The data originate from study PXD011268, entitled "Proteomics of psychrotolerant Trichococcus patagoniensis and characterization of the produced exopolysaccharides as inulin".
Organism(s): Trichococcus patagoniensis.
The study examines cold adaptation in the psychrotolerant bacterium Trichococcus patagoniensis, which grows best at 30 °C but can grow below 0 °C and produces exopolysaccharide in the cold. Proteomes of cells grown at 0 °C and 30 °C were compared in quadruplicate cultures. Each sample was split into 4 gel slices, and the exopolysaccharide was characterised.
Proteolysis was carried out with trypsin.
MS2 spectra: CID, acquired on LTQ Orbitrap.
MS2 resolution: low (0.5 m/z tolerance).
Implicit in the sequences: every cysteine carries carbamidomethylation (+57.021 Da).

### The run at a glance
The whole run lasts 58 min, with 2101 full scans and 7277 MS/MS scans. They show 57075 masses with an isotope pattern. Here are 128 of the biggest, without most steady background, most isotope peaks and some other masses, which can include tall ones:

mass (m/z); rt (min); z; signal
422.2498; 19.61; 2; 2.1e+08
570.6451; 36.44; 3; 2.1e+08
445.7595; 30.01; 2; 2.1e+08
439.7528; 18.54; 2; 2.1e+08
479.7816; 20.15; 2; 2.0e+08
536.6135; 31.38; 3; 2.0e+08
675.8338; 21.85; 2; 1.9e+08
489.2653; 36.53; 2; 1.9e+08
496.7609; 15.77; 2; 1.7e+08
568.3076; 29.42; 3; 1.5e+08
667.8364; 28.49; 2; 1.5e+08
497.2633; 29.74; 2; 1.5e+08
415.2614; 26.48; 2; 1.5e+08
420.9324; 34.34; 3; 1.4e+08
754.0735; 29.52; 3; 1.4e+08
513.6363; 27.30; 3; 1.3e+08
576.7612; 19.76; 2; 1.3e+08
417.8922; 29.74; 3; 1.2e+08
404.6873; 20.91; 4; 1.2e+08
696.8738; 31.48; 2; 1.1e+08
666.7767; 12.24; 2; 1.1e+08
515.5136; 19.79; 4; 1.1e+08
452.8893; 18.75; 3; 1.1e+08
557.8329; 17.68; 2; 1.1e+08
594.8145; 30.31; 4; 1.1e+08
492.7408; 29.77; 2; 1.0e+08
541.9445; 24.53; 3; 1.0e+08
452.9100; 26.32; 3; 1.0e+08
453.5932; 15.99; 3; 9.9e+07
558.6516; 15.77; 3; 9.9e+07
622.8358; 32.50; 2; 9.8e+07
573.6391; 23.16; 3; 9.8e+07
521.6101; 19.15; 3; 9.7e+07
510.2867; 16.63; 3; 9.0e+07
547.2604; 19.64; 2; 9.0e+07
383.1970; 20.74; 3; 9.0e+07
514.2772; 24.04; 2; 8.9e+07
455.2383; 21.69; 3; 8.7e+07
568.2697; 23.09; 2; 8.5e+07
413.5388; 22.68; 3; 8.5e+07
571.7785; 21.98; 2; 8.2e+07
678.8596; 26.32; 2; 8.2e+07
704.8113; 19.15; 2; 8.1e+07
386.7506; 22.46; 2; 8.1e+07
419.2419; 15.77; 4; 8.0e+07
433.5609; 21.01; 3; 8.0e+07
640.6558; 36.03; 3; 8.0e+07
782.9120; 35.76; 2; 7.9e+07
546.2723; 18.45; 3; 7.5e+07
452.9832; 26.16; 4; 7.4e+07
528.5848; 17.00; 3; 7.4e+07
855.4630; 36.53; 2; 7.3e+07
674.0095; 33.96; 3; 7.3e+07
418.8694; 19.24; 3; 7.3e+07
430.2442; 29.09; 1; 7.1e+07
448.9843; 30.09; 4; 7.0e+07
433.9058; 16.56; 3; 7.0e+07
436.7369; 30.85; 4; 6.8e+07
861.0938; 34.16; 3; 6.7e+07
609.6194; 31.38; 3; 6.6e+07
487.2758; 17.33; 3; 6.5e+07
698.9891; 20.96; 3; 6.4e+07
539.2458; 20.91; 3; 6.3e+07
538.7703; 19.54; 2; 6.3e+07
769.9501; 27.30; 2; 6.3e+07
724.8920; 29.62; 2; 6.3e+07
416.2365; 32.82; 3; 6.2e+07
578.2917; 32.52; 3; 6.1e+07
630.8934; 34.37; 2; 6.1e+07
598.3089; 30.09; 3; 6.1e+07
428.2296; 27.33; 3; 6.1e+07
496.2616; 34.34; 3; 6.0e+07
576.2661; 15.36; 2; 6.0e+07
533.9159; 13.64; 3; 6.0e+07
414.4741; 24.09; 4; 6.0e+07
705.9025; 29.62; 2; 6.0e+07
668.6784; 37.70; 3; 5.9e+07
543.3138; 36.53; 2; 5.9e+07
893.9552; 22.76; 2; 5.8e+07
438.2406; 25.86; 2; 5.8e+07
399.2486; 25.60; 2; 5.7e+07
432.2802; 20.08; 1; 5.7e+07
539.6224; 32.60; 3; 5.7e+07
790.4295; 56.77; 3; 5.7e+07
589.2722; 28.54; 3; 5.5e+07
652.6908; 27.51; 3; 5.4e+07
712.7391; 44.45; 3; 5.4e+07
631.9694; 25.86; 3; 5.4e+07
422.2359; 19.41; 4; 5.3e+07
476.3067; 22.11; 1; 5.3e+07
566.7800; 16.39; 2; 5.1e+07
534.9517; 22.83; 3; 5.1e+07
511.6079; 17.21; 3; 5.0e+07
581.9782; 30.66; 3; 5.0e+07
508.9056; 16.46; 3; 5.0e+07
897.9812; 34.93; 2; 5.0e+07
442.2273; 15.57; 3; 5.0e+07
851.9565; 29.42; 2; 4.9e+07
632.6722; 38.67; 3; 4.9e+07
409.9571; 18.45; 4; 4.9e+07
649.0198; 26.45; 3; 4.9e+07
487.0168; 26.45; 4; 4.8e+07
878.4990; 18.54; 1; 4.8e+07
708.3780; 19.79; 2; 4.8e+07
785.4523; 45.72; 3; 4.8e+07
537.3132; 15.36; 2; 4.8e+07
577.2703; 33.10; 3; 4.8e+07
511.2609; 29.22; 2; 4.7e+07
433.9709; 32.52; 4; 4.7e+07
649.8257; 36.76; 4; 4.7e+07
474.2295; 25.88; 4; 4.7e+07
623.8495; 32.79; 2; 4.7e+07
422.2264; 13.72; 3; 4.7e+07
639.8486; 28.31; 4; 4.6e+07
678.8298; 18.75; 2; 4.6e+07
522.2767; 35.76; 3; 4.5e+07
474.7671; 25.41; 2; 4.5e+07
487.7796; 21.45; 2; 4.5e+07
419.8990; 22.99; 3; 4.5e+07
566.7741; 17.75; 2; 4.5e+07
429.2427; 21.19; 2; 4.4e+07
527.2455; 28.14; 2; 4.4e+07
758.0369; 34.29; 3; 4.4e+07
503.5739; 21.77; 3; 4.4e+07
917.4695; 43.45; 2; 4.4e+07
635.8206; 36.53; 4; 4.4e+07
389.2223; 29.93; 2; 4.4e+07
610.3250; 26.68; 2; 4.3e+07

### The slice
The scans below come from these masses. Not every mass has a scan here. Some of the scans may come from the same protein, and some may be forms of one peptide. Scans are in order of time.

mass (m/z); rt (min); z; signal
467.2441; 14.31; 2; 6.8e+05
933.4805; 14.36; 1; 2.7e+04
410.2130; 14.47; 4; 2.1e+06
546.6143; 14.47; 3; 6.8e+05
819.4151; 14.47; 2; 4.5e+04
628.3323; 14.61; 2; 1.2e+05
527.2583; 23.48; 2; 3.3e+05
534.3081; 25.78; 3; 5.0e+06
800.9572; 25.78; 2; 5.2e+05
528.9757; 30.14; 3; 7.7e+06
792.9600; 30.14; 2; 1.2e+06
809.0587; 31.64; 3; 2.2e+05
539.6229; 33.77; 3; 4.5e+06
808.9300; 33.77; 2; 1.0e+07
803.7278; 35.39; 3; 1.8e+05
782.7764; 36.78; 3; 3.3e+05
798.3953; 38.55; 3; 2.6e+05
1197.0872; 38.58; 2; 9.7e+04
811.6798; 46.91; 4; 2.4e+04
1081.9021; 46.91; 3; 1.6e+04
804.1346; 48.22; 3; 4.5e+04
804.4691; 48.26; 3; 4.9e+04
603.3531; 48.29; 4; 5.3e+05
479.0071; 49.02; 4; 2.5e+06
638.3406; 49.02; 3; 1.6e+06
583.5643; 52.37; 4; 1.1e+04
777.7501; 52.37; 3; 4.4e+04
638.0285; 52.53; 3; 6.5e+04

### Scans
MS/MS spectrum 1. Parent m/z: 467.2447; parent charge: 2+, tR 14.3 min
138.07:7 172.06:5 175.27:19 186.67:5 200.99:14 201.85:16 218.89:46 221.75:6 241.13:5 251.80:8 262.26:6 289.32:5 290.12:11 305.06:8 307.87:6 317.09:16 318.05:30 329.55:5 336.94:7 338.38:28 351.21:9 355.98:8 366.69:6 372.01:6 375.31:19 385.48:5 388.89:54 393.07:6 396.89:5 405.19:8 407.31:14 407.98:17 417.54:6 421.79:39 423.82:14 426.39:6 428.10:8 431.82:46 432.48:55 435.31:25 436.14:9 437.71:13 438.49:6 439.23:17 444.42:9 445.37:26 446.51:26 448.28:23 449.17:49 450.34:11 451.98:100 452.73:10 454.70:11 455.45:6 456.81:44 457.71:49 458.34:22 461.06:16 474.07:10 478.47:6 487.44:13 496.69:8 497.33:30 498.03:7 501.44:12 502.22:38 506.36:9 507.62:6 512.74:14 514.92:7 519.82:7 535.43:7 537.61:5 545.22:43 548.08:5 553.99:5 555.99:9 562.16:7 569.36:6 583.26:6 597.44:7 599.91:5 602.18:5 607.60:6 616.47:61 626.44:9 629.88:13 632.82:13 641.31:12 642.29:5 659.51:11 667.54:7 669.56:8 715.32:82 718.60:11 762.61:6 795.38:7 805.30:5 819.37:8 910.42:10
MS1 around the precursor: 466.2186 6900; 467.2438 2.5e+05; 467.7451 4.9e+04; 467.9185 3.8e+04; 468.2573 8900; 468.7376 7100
Identified fragments: 175.27 -> y(1), 200.99 -> b(2)-H2O, 218.89 -> b(2), 290.12 -> a(3), 318.05 -> b(3), 375.31 -> y(3), 388.89 -> b(4), 432.48 -> y(4), 458.34 -> precursor-H2O++, 502.22 -> b(5), 545.22 -> y(5), 616.47 -> y(6), 715.32 -> y(7)
Call: AM(ox)VAIGAER
Confidence in the match: 99%
Other candidates: none close

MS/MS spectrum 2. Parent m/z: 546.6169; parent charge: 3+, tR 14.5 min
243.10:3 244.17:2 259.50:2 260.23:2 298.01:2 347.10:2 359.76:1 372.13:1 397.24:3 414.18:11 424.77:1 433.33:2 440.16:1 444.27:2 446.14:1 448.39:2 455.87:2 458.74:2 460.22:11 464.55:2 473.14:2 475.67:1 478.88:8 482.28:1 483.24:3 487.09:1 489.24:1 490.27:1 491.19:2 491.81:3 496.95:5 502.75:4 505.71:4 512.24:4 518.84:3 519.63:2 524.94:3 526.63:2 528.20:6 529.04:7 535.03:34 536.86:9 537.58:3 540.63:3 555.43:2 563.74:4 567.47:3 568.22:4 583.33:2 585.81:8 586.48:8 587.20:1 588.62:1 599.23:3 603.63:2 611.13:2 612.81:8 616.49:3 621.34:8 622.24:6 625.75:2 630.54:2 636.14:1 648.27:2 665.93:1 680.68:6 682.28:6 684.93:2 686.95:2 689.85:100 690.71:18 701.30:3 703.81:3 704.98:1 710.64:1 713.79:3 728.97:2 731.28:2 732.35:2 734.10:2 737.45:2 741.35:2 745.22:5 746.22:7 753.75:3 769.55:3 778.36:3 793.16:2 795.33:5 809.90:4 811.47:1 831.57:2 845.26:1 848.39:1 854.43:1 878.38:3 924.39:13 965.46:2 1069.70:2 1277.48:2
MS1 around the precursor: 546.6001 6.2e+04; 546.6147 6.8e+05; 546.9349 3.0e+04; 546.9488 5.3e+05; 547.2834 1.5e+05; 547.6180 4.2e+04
Identified fragments: 243.10 -> b(2)-NH3, 414.18 -> y(4), 460.22 -> y(13)+++, 478.88 -> y(9)++, 528.20 -> y(10)++, 563.74 -> y(11)++, 568.22 -> y(6)-H2O, 586.48 -> y(6), 612.81 -> b(11)++, 621.34 -> y(12)++, 682.28 -> b(6), 689.85 -> y(13)++, 795.33 -> b(7), 924.39 -> b(8)
Call: MQHDAVLEKGDAPVK
Confidence in the match: 99%
Other candidates: none close

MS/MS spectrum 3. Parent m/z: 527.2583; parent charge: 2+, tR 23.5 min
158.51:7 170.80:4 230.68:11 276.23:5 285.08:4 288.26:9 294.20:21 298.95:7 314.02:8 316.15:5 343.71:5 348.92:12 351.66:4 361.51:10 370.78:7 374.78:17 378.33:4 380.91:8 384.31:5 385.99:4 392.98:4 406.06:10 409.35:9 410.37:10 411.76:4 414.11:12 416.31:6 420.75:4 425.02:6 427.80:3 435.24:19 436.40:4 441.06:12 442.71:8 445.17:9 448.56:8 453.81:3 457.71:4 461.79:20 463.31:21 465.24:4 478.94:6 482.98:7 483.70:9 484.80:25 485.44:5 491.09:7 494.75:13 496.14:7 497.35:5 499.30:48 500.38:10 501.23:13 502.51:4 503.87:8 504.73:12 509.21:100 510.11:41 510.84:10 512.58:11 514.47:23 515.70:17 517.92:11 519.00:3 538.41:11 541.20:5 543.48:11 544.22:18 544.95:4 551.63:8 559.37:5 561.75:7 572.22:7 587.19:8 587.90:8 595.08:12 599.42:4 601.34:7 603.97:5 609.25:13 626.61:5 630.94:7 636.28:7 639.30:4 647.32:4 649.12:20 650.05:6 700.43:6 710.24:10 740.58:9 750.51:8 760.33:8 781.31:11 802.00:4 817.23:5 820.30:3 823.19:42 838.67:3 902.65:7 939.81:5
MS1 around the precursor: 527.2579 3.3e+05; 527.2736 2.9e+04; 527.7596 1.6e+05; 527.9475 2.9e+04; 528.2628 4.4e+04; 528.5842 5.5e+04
Identified fragments: 294.20 -> y(2), 316.15 -> a(3), 409.35 -> y(3), 445.17 -> b(4), 538.41 -> y(4), 609.25 -> y(5), 710.24 -> y(6), 760.33 -> b(7), 823.19 -> y(7)
Call: TELTAEDFK
Confidence in the match: 65%
Other candidates: none close

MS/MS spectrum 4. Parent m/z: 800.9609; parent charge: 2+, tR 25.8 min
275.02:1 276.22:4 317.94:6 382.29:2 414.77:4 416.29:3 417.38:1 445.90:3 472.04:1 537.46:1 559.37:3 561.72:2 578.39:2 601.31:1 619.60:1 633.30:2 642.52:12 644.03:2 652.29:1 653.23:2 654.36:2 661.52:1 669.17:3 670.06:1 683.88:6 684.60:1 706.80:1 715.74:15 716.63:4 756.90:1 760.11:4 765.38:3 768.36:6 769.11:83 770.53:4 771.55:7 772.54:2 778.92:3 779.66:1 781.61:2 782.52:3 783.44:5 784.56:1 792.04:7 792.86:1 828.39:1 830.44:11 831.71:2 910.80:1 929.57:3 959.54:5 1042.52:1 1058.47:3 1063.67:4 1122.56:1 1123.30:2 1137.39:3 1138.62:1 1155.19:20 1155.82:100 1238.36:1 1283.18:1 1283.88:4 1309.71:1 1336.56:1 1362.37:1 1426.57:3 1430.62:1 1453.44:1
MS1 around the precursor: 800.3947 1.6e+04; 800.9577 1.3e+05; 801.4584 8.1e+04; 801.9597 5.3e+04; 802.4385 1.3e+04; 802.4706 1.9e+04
Identified fragments: 559.37 -> y(5), 642.52 -> b(6) or y(12)++, 715.74 -> y(13)++, 765.38 -> y(14)++, 771.55 -> b(7), 772.54 -> b(7) iso1, 792.04 -> precursor-H2O++, 830.44 -> y(8), 929.57 -> b(9), 959.54 -> y(9), 1058.47 -> y(10), 1155.82 -> y(11), 1283.88 -> y(12)
Call: AVM(ox)KPVEGTILTVAR
Confidence in the match: 99%
Other candidates: none close

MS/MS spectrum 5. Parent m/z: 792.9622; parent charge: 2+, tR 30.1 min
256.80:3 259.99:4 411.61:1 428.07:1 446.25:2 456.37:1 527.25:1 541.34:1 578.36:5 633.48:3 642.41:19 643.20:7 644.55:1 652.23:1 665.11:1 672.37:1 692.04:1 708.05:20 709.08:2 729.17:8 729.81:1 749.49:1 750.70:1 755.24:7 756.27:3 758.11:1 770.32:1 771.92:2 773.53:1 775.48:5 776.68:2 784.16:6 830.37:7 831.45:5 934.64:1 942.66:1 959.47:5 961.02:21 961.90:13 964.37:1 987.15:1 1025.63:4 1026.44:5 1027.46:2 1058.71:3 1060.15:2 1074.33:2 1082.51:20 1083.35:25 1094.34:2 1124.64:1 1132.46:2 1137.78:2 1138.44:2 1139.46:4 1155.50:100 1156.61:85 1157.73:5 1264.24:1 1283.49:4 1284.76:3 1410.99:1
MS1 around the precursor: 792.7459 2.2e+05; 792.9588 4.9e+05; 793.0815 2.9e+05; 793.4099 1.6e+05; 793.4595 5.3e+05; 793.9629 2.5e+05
Relative to scan 4, this peptide measures about 16.00 Da lighter. The peaks in common include scan 4's y(8), y(9), y(11) and y(12). Shifted by that mass, divided by the ion's charge: that scan's b(7) to 755.24, y(13)++ to 708.05.
Identified fragments: 578.36 -> y(11)++, 642.41 -> y(12)++, 708.05 -> y(13)++, 755.24 -> b(7), 830.37 -> y(8), 831.45 -> y(8) iso1, 959.47 -> y(9), 1026.44 -> b(10), 1027.46 -> b(10) iso1, 1138.44 -> y(11)-NH3, 1139.46 -> b(11), 1155.50 -> y(11), 1156.61 -> y(11) iso1, 1283.49 -> y(12)
Call: AVMKPVEGTILTVAR
Confidence in the match: 99%
Other candidates: none close

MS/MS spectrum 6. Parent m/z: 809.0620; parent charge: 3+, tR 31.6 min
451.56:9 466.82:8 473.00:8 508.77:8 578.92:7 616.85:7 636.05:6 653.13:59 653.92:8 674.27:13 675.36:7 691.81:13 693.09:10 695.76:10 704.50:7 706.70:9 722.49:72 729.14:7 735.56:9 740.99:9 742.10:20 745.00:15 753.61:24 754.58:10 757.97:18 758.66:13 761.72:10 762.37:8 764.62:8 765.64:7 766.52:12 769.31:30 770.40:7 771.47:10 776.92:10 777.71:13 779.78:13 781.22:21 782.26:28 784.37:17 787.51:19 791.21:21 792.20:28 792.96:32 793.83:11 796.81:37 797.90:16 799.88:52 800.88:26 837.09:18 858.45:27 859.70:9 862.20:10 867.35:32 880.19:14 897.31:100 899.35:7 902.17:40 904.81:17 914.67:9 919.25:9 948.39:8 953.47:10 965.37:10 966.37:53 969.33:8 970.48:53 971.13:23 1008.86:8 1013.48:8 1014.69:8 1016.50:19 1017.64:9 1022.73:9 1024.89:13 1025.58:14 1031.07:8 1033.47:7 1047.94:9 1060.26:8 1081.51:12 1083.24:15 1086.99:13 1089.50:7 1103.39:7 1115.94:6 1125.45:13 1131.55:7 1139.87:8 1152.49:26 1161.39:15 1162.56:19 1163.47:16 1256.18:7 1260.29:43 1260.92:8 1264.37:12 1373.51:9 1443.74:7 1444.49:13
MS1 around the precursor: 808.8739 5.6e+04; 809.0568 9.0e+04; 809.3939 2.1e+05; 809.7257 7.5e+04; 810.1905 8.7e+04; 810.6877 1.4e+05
Identified fragments: 674.27 -> b(7)-H2O, 675.36 -> b(7)-H2O iso1, 762.37 -> b(15)++, 787.51 -> y(7)-H2O or b(8)-H2O, 867.35 -> y(16)++, 969.33 -> b(19)++, 1016.50 -> y(9), 1017.64 -> y(9) iso1, 1033.47 -> b(11)
Call: SM(ox)GVSTIINGGQTM(ox)NPSTEDILK
Confidence in the match: 90%
Other candidates: none close

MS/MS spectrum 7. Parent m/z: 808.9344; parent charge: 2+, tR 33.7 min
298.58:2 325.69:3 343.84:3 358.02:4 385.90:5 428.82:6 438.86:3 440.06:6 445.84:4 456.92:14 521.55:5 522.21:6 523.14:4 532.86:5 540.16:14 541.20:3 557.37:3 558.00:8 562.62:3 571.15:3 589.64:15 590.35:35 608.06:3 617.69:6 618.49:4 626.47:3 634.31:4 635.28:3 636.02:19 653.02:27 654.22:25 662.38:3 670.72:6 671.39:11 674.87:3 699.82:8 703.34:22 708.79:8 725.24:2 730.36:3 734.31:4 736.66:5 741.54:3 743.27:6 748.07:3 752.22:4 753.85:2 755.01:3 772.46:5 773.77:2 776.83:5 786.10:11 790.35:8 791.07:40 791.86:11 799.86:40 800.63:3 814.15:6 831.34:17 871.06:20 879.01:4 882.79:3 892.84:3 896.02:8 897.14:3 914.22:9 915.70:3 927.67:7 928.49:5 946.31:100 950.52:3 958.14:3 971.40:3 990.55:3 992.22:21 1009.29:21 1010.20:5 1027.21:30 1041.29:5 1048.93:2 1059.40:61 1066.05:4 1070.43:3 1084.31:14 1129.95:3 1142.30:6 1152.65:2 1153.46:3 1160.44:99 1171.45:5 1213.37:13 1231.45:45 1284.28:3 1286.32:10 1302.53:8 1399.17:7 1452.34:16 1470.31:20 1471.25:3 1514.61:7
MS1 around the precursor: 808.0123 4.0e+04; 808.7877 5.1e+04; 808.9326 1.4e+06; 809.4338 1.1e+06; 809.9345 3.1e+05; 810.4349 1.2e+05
Identified fragments: 358.02 -> a(4), 385.90 -> b(4), 440.06 -> b(5)-NH3, 456.92 -> b(5), 540.16 -> b(6)-H2O, 558.00 -> b(6), 590.35 -> y(6), 653.02 -> b(7)-H2O, 671.39 -> b(7), 699.82 -> y(14)-H2O++, 703.34 -> y(7), 786.10 -> b(8), 799.86 -> precursor-H2O++, 831.34 -> y(8), 914.22 -> b(9), 946.31 -> y(9), 1009.29 -> b(10)-H2O, 1010.20 -> b(10)-H2O iso1, 1027.21 -> b(10), 1059.40 -> y(10), 1084.31 -> b(11), 1153.46 -> b(12)-H2O, 1160.44 -> y(11), 1171.45 -> b(12), 1213.37 -> y(12)-H2O, 1231.45 -> y(12), 1286.32 -> b(13), 1302.53 -> y(13)
Call: LSNAATIDQLGSDLAK
Confidence in the match: 99%
Other candidates: none close

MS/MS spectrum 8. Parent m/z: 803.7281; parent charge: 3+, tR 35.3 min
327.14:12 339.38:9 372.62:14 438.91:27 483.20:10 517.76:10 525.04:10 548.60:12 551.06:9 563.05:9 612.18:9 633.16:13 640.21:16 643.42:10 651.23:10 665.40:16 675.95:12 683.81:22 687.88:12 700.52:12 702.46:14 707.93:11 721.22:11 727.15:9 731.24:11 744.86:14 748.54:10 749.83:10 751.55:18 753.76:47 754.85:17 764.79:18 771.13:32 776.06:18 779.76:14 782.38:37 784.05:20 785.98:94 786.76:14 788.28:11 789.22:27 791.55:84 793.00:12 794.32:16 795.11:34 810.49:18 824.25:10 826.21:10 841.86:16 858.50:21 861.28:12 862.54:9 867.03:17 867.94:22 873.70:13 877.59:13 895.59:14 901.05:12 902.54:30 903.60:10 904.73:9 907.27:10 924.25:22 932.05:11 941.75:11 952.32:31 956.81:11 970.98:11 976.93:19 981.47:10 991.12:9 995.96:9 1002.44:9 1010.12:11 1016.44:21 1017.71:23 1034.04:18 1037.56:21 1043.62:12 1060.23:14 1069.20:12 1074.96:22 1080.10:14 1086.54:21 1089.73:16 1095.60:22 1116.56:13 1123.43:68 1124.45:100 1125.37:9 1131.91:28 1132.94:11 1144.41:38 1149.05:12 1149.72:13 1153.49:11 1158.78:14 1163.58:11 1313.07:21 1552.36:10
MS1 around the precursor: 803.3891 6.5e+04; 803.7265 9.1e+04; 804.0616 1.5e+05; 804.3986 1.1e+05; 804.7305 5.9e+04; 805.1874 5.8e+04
Identified fragments: 753.76 -> y(14)++, 902.54 -> y(8), 924.25 -> y(17)++, 952.32 -> b(19)-H2O++, 1016.44 -> y(9), 1163.58 -> y(10)
Call: SMGVSTIINGGQTM(ox)NPSTEDILK
Confidence in the match: 90%
Other candidates: none close

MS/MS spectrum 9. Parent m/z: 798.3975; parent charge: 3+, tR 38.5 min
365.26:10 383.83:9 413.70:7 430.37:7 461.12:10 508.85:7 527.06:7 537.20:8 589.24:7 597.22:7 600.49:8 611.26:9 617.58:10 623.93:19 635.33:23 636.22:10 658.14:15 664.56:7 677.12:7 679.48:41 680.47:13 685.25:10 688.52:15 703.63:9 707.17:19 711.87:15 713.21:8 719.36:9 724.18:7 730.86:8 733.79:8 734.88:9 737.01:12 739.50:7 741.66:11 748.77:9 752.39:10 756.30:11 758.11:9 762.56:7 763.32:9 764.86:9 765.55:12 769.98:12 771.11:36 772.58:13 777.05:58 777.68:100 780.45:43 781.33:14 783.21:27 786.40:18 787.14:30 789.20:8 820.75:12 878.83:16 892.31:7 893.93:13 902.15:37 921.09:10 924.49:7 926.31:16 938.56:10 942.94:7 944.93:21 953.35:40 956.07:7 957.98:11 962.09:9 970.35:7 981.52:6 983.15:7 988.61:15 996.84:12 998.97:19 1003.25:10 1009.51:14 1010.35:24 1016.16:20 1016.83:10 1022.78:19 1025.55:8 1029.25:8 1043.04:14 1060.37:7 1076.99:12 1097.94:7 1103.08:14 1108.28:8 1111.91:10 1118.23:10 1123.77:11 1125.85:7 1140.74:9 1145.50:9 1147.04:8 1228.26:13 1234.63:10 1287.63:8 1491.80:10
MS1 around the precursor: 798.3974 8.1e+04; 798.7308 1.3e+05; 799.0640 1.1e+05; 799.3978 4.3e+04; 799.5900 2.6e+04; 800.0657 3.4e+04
Identified fragments: 508.85 -> y(9)++, 623.93 -> b(13)++, 902.15 -> y(8), 953.35 -> b(19)++, 1010.35 -> y(19)++, 1145.50 -> b(12), 1491.80 -> b(15)
Call: SMGVSTIINGGQTMNPSTEDILK
Confidence in the match: 90%
Other candidates: none close

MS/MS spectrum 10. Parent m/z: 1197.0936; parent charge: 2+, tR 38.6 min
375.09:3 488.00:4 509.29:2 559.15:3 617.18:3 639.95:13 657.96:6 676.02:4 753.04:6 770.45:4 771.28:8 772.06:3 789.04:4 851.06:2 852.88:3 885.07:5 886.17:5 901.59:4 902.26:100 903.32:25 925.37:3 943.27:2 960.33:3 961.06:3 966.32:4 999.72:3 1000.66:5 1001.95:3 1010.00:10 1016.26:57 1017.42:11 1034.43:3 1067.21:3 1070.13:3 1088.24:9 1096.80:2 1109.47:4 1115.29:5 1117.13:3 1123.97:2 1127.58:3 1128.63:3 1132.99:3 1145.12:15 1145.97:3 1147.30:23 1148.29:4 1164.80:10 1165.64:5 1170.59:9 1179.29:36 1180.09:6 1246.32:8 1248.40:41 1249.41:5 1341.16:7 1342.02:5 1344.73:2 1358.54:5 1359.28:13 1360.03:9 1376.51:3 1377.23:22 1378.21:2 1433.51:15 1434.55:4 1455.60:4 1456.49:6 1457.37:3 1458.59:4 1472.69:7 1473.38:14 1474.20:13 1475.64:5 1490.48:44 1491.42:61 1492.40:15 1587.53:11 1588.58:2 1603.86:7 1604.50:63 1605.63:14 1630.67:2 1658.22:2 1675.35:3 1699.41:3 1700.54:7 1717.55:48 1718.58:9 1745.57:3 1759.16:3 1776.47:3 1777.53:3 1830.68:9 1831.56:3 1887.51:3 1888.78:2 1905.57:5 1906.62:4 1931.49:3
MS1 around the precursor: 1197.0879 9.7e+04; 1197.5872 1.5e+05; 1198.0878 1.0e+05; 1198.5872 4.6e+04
The same neutral mass as scan 9, in a different charge state and at about the same time. Recurring here: scan 9's b(15), y(8) and y(19)++.
Identified fragments: 488.00 -> y(4), 617.18 -> y(5), 676.02 -> b(7), 771.28 -> b(8)-H2O, 789.04 -> b(8), 886.17 -> b(9)-NH3, 902.26 -> y(8), 943.27 -> b(10)-NH3, 960.33 -> b(10), 966.32 -> y(18)++, 1010.00 -> y(19)++, 1016.26 -> y(9), 1017.42 -> y(9) iso1, 1088.24 -> y(21)++, 1147.30 -> y(10), 1148.29 -> y(10) iso1, 1246.32 -> b(13), 1248.40 -> y(11), 1249.41 -> y(11) iso1, 1359.28 -> b(14)-H2O or y(12)-NH3, 1376.51 -> y(12), 1377.23 -> b(14), 1378.21 -> b(14) iso1, 1433.51 -> y(13), 1434.55 -> y(13) iso1, 1473.38 -> b(15)-H2O or y(14)-NH3, 1490.48 -> y(14), 1491.42 -> b(15), 1492.40 -> b(15) iso1, 1587.53 -> y(15)-NH3, 1604.50 -> y(15), 1605.63 -> y(15) iso1, 1700.54 -> y(16)-NH3, 1717.55 -> y(16), 1718.58 -> y(16) iso1, 1776.47 -> b(18), 1777.53 -> b(18) iso1, 1830.68 -> y(17), 1831.56 -> y(17) iso1, 1905.57 -> b(19), 1906.62 -> b(19) iso1
Call: SMGVSTIINGGQTMNPSTEDILK
Confidence in the match: 99%
Other candidates: none close

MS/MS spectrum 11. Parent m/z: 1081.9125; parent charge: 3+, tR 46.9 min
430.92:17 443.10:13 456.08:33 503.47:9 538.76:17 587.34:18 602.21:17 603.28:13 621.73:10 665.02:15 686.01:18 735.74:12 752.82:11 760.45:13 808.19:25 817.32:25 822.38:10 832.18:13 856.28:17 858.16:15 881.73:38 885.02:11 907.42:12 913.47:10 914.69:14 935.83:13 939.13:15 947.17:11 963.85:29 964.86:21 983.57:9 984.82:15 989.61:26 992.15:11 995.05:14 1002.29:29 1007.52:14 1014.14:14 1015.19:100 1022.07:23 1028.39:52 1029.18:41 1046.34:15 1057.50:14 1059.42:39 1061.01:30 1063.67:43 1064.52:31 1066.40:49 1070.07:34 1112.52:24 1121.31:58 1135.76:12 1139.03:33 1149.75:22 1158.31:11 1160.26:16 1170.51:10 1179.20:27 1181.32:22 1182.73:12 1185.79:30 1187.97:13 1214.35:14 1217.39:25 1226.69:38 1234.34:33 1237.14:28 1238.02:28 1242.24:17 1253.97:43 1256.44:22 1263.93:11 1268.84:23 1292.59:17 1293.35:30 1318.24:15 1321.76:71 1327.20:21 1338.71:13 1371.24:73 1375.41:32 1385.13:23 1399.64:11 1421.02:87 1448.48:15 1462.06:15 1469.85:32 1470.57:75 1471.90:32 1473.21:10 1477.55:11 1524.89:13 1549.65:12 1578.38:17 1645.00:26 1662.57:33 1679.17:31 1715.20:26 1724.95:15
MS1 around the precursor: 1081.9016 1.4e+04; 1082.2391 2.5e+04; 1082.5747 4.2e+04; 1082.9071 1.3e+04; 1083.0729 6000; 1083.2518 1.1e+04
Identified fragments: 503.47 -> y(5), 602.21 -> y(6), 1028.39 -> b(19)++, 1179.20 -> b(22)++, 1268.84 -> b(11), 1321.76 -> b(25)++, 1371.24 -> b(26)++, 1399.64 -> b(12), 1421.02 -> b(27)++, 1470.57 -> b(28)++, 1524.89 -> b(14)-NH3, 1549.65 -> b(30)++
Call: TIILPNNKNIFMAADQAAEVSDADVVVVASK
Confidence in the match: 90%
Other candidates: none close

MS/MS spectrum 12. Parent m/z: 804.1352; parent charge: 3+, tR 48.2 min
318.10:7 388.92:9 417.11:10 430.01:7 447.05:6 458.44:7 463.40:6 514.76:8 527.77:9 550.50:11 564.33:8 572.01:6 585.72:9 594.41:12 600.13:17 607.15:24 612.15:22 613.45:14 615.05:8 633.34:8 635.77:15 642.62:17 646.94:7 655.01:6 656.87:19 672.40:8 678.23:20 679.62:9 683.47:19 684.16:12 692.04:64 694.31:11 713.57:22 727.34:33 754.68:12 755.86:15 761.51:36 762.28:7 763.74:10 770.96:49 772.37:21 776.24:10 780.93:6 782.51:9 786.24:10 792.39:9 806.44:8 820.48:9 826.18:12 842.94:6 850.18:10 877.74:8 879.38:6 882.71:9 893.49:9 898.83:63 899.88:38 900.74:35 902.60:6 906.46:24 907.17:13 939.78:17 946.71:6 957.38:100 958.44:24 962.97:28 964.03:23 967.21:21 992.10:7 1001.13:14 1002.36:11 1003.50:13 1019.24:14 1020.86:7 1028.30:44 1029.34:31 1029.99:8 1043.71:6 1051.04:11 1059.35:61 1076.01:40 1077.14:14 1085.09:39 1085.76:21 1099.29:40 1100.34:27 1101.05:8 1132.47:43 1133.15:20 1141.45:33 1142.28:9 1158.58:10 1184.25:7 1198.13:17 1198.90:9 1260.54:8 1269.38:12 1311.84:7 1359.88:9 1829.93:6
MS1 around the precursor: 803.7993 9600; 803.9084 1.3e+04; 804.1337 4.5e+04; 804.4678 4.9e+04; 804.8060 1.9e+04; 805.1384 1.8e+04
Identified fragments: 550.50 -> y(11)++, 600.13 -> y(12)++ or y(18)+++, 607.15 -> b(11)++, 612.15 -> b(5), 615.05 -> y(5), 635.77 -> y(13)++, 692.04 -> b(13)++ or y(14)++, 727.34 -> b(14)++, 755.86 -> b(15)++, 761.51 -> y(22)+++, 770.96 -> y(7), 820.48 -> b(16)++, 898.83 -> b(18)++, 957.38 -> y(9), 958.44 -> y(9) iso1, 967.21 -> b(19)++, 1020.86 -> y(20)++, 1028.30 -> y(10) or b(9), 1059.35 -> b(21)++, 1076.01 -> y(21)-H2O++, 1085.09 -> y(21)++, 1099.29 -> y(11), 1100.34 -> y(11) iso1, 1132.47 -> b(22)++, 1141.45 -> b(10) or y(22)++, 1269.38 -> y(13)
Call: KLEKIPYGVIAVAAGEGVHALFK
Confidence in the match: 99%
Other candidates: none close

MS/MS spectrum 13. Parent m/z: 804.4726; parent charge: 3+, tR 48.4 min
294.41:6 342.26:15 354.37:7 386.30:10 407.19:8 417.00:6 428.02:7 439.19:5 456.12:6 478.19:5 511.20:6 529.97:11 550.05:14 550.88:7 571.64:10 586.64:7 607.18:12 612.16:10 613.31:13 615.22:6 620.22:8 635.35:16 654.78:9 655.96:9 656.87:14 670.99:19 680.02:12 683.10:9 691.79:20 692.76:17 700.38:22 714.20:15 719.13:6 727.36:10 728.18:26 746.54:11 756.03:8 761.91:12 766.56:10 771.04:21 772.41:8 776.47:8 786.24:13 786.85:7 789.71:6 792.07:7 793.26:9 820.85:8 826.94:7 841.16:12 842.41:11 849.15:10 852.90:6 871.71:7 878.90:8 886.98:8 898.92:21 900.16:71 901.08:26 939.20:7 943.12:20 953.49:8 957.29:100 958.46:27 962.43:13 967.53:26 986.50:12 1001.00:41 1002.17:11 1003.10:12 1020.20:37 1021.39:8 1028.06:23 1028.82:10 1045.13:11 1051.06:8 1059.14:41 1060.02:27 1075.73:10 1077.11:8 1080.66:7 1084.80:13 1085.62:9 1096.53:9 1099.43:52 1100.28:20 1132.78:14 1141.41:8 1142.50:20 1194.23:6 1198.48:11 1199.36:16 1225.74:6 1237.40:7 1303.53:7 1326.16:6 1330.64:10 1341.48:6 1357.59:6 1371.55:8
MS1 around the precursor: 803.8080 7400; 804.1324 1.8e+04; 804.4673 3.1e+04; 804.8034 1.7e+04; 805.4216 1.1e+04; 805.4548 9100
Identified fragments: 407.19 -> y(3), 478.19 -> y(4), 550.05 -> y(11)++, 612.16 -> b(5), 615.22 -> y(5), 635.35 -> y(13)++, 691.79 -> y(14)++ or b(13)++, 714.20 -> y(6), 727.36 -> b(14)++, 756.03 -> b(15)++, 771.04 -> y(7), 849.15 -> b(17)++, 900.16 -> y(8), 901.08 -> y(8) iso1, 939.20 -> y(9)-H2O, 957.29 -> y(9), 958.46 -> y(9) iso1, 1020.20 -> y(20)++, 1059.14 -> b(21)++, 1084.80 -> y(21)++, 1099.43 -> y(11), 1100.28 -> y(11) iso1, 1141.41 -> b(10) or y(22)++, 1198.48 -> y(12)
Call: KLEKIPYGVIAVAAGEGVHALFK as its M+1 isotope
Confidence in the match: 99%
Other candidates: none close

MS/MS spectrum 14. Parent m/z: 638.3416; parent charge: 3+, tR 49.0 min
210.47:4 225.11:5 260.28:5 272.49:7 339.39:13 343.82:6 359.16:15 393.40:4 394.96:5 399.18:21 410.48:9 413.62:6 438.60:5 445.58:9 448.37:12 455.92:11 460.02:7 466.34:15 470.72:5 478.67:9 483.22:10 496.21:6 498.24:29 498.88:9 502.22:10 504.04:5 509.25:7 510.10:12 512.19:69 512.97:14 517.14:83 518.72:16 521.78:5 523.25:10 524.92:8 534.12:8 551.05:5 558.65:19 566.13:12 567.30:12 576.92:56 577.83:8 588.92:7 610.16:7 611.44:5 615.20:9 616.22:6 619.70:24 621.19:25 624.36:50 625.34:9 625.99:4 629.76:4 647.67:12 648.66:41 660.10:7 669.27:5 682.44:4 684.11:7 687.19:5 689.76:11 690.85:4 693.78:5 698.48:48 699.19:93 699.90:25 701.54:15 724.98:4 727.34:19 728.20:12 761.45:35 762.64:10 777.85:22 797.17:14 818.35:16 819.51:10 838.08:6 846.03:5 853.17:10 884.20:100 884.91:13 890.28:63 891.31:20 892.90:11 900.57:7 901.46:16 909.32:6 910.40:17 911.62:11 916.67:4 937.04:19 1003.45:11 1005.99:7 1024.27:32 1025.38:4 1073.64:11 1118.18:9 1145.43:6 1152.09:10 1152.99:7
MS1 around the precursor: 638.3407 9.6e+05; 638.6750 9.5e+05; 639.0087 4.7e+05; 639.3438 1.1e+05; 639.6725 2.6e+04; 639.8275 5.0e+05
Identified fragments: 260.28 -> y(2), 359.16 -> y(3), 399.18 -> b(7)++, 455.92 -> b(8)++, 466.34 -> b(4) or b(12)+++, 502.22 -> y(9)++, 512.19 -> b(9)++, 517.14 -> y(5), 576.92 -> b(10)++, 624.36 -> b(11)-H2O++, 648.66 -> y(6), 682.44 -> b(6), 699.19 -> b(12)++, 727.34 -> b(13)++, 761.45 -> y(7), 762.64 -> y(7) iso1, 777.85 -> b(14)++, 797.17 -> b(7), 884.20 -> b(16)++, 890.28 -> y(8), 891.31 -> y(8) iso1, 892.90 -> y(16)++, 910.40 -> b(8), 1003.45 -> y(9)
Call: KAEHTDDIIELMGTVLK
Confidence in the match: 99%
Other candidates: none close

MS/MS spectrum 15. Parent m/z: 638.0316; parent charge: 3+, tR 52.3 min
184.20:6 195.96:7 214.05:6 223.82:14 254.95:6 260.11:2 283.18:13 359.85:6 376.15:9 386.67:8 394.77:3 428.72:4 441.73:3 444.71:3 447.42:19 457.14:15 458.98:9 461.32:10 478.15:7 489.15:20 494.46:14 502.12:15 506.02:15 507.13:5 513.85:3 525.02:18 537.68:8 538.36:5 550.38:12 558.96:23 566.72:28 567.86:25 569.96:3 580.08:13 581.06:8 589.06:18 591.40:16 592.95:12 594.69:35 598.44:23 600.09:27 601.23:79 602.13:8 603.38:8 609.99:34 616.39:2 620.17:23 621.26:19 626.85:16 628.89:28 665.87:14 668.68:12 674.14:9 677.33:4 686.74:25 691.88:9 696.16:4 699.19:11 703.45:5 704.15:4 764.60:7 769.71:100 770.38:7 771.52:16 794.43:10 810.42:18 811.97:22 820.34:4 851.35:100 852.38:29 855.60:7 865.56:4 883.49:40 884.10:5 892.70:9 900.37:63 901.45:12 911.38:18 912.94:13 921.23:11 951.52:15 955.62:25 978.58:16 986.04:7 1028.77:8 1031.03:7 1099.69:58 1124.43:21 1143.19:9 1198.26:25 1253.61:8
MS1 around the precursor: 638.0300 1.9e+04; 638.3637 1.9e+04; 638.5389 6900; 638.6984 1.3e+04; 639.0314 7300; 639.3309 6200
Against scan 12, the neutral mass is about 498.31 Da lighter. Shared peaks include scan 12's y(11) and y(11)++. Moved by the same mass, divided by the ion's charge: scan 12's b(22)++ to 883.49 (b(18)++ here), y(13) to 771.52 (y(7) here).
Identified fragments: 550.38 -> y(11)++, 600.09 -> y(12)++ or b(13)++, 691.88 -> y(14)++, 769.71 -> y(16)++, 771.52 -> y(7), 851.35 -> y(17)++, 883.49 -> b(18)++, 900.37 -> y(8), 901.45 -> y(8) iso1, 955.62 -> b(10), 1099.69 -> y(11)
Call: IPYGVIAVAAGEGVHALFK
Confidence in the match: 99%
Other candidates: none close

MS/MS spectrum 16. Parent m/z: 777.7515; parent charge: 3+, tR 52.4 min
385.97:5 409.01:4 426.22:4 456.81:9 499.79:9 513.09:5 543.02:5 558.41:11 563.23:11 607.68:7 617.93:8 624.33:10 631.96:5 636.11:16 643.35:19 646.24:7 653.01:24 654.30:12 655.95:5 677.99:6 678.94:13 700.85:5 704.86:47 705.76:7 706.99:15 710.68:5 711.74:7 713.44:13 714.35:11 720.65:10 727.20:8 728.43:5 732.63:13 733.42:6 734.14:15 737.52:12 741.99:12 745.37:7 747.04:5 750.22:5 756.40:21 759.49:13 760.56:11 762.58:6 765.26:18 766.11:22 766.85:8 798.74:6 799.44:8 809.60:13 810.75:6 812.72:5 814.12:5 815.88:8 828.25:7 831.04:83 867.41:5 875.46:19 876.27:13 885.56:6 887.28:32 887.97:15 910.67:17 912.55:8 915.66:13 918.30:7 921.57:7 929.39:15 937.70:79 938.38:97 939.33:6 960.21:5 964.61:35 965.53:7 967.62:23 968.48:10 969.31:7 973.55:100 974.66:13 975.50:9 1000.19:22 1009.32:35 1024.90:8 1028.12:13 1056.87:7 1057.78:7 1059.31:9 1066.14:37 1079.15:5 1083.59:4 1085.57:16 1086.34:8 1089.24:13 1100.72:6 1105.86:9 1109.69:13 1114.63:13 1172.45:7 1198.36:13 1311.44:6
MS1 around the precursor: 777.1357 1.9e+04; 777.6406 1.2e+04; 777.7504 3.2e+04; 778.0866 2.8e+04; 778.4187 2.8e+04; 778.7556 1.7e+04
Identified fragments: 558.41 -> b(6), 563.23 -> y(5), 624.33 -> y(12)++, 653.01 -> y(13)++, 654.30 -> b(7)-NH3, 831.04 -> y(16)++, 887.28 -> y(17)++, 938.38 -> y(18)++, 964.61 -> y(19)-H2O++, 973.55 -> y(19)++, 1009.32 -> y(20)++, 1066.14 -> y(21)++, 1079.15 -> b(22)++, 1109.69 -> y(22)++
Call: LSNAATIDQLGSDLAKGLLM(ox)GAR
Confidence in the match: 98%
Other candidates: none close

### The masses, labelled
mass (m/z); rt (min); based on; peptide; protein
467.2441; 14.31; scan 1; AM(ox)VAIGAER; DhaL domain-containing protein (A0A2T5IAE7)
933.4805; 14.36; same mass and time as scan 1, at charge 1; AM(ox)VAIGAER; DhaL domain-containing protein (A0A2T5IAE7)
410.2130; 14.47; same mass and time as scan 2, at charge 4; MQHDAVLEKGDAPVK; DhaL domain-containing protein (A0A2T5IAE7)
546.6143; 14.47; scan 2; MQHDAVLEKGDAPVK; DhaL domain-containing protein (A0A2T5IAE7)
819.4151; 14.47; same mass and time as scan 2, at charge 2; MQHDAVLEKGDAPVK; DhaL domain-containing protein (A0A2T5IAE7)
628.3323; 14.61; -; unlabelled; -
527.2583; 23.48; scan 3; TELTAEDFK (uncertain); DhaL domain-containing protein (A0A2T5IAE7), if the peptide is right
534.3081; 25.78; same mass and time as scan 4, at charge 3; AVM(ox)KPVEGTILTVAR; DhaL domain-containing protein (A0A2T5IAE7)
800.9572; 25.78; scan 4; AVM(ox)KPVEGTILTVAR; DhaL domain-containing protein (A0A2T5IAE7)
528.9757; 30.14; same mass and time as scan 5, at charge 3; AVMKPVEGTILTVAR; DhaL domain-containing protein (A0A2T5IAE7)
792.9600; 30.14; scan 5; AVMKPVEGTILTVAR; DhaL domain-containing protein (A0A2T5IAE7)
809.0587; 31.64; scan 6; SM(ox)GVSTIINGGQTM(ox)NPSTEDILK; DhaL domain-containing protein (A0A2T5IAE7)
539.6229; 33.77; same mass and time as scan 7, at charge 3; LSNAATIDQLGSDLAK; DhaL domain-containing protein (A0A2T5IAE7)
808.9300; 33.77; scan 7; LSNAATIDQLGSDLAK; DhaL domain-containing protein (A0A2T5IAE7)
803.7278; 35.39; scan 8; SMGVSTIINGGQTM(ox)NPSTEDILK; DhaL domain-containing protein (A0A2T5IAE7)
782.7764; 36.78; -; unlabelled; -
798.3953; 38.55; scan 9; SMGVSTIINGGQTMNPSTEDILK; DhaL domain-containing protein (A0A2T5IAE7)
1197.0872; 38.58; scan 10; SMGVSTIINGGQTMNPSTEDILK; DhaL domain-containing protein (A0A2T5IAE7)
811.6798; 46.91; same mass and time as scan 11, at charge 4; TIILPNNKNIFMAADQAAEVSDADVVVVASK; DhaL domain-containing protein (A0A2T5IAE7)
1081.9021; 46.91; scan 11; TIILPNNKNIFMAADQAAEVSDADVVVVASK; DhaL domain-containing protein (A0A2T5IAE7)
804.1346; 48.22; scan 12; KLEKIPYGVIAVAAGEGVHALFK; DhaL domain-containing protein (A0A2T5IAE7)
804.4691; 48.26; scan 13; KLEKIPYGVIAVAAGEGVHALFK as its M+1 isotope; DhaL domain-containing protein (A0A2T5IAE7)
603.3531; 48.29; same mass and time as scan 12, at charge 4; KLEKIPYGVIAVAAGEGVHALFK; DhaL domain-containing protein (A0A2T5IAE7)
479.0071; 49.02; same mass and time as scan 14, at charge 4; KAEHTDDIIELMGTVLK; DhaL domain-containing protein (A0A2T5IAE7)
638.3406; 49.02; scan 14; KAEHTDDIIELMGTVLK; DhaL domain-containing protein (A0A2T5IAE7)
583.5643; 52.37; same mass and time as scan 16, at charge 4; LSNAATIDQLGSDLAKGLLM(ox)GAR; DhaL domain-containing protein (A0A2T5IAE7)
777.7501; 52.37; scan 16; LSNAATIDQLGSDLAKGLLM(ox)GAR; DhaL domain-containing protein (A0A2T5IAE7)
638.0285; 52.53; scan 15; IPYGVIAVAAGEGVHALFK; DhaL domain-containing protein (A0A2T5IAE7)

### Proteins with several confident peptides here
- Scans 1, 2, 4, 5, 6, 7, 8, 9, 10, 11, 12, 13, 14, 15 and 16: 10 peptides of DhaL domain-containing protein (C8U37_12628, A0A2T5IAE7). These scans cover residues 13-21, 59-81, 124-138, 147-163, 320-380 and 390-420 of its 556 residues. Scan 3 may belong here too.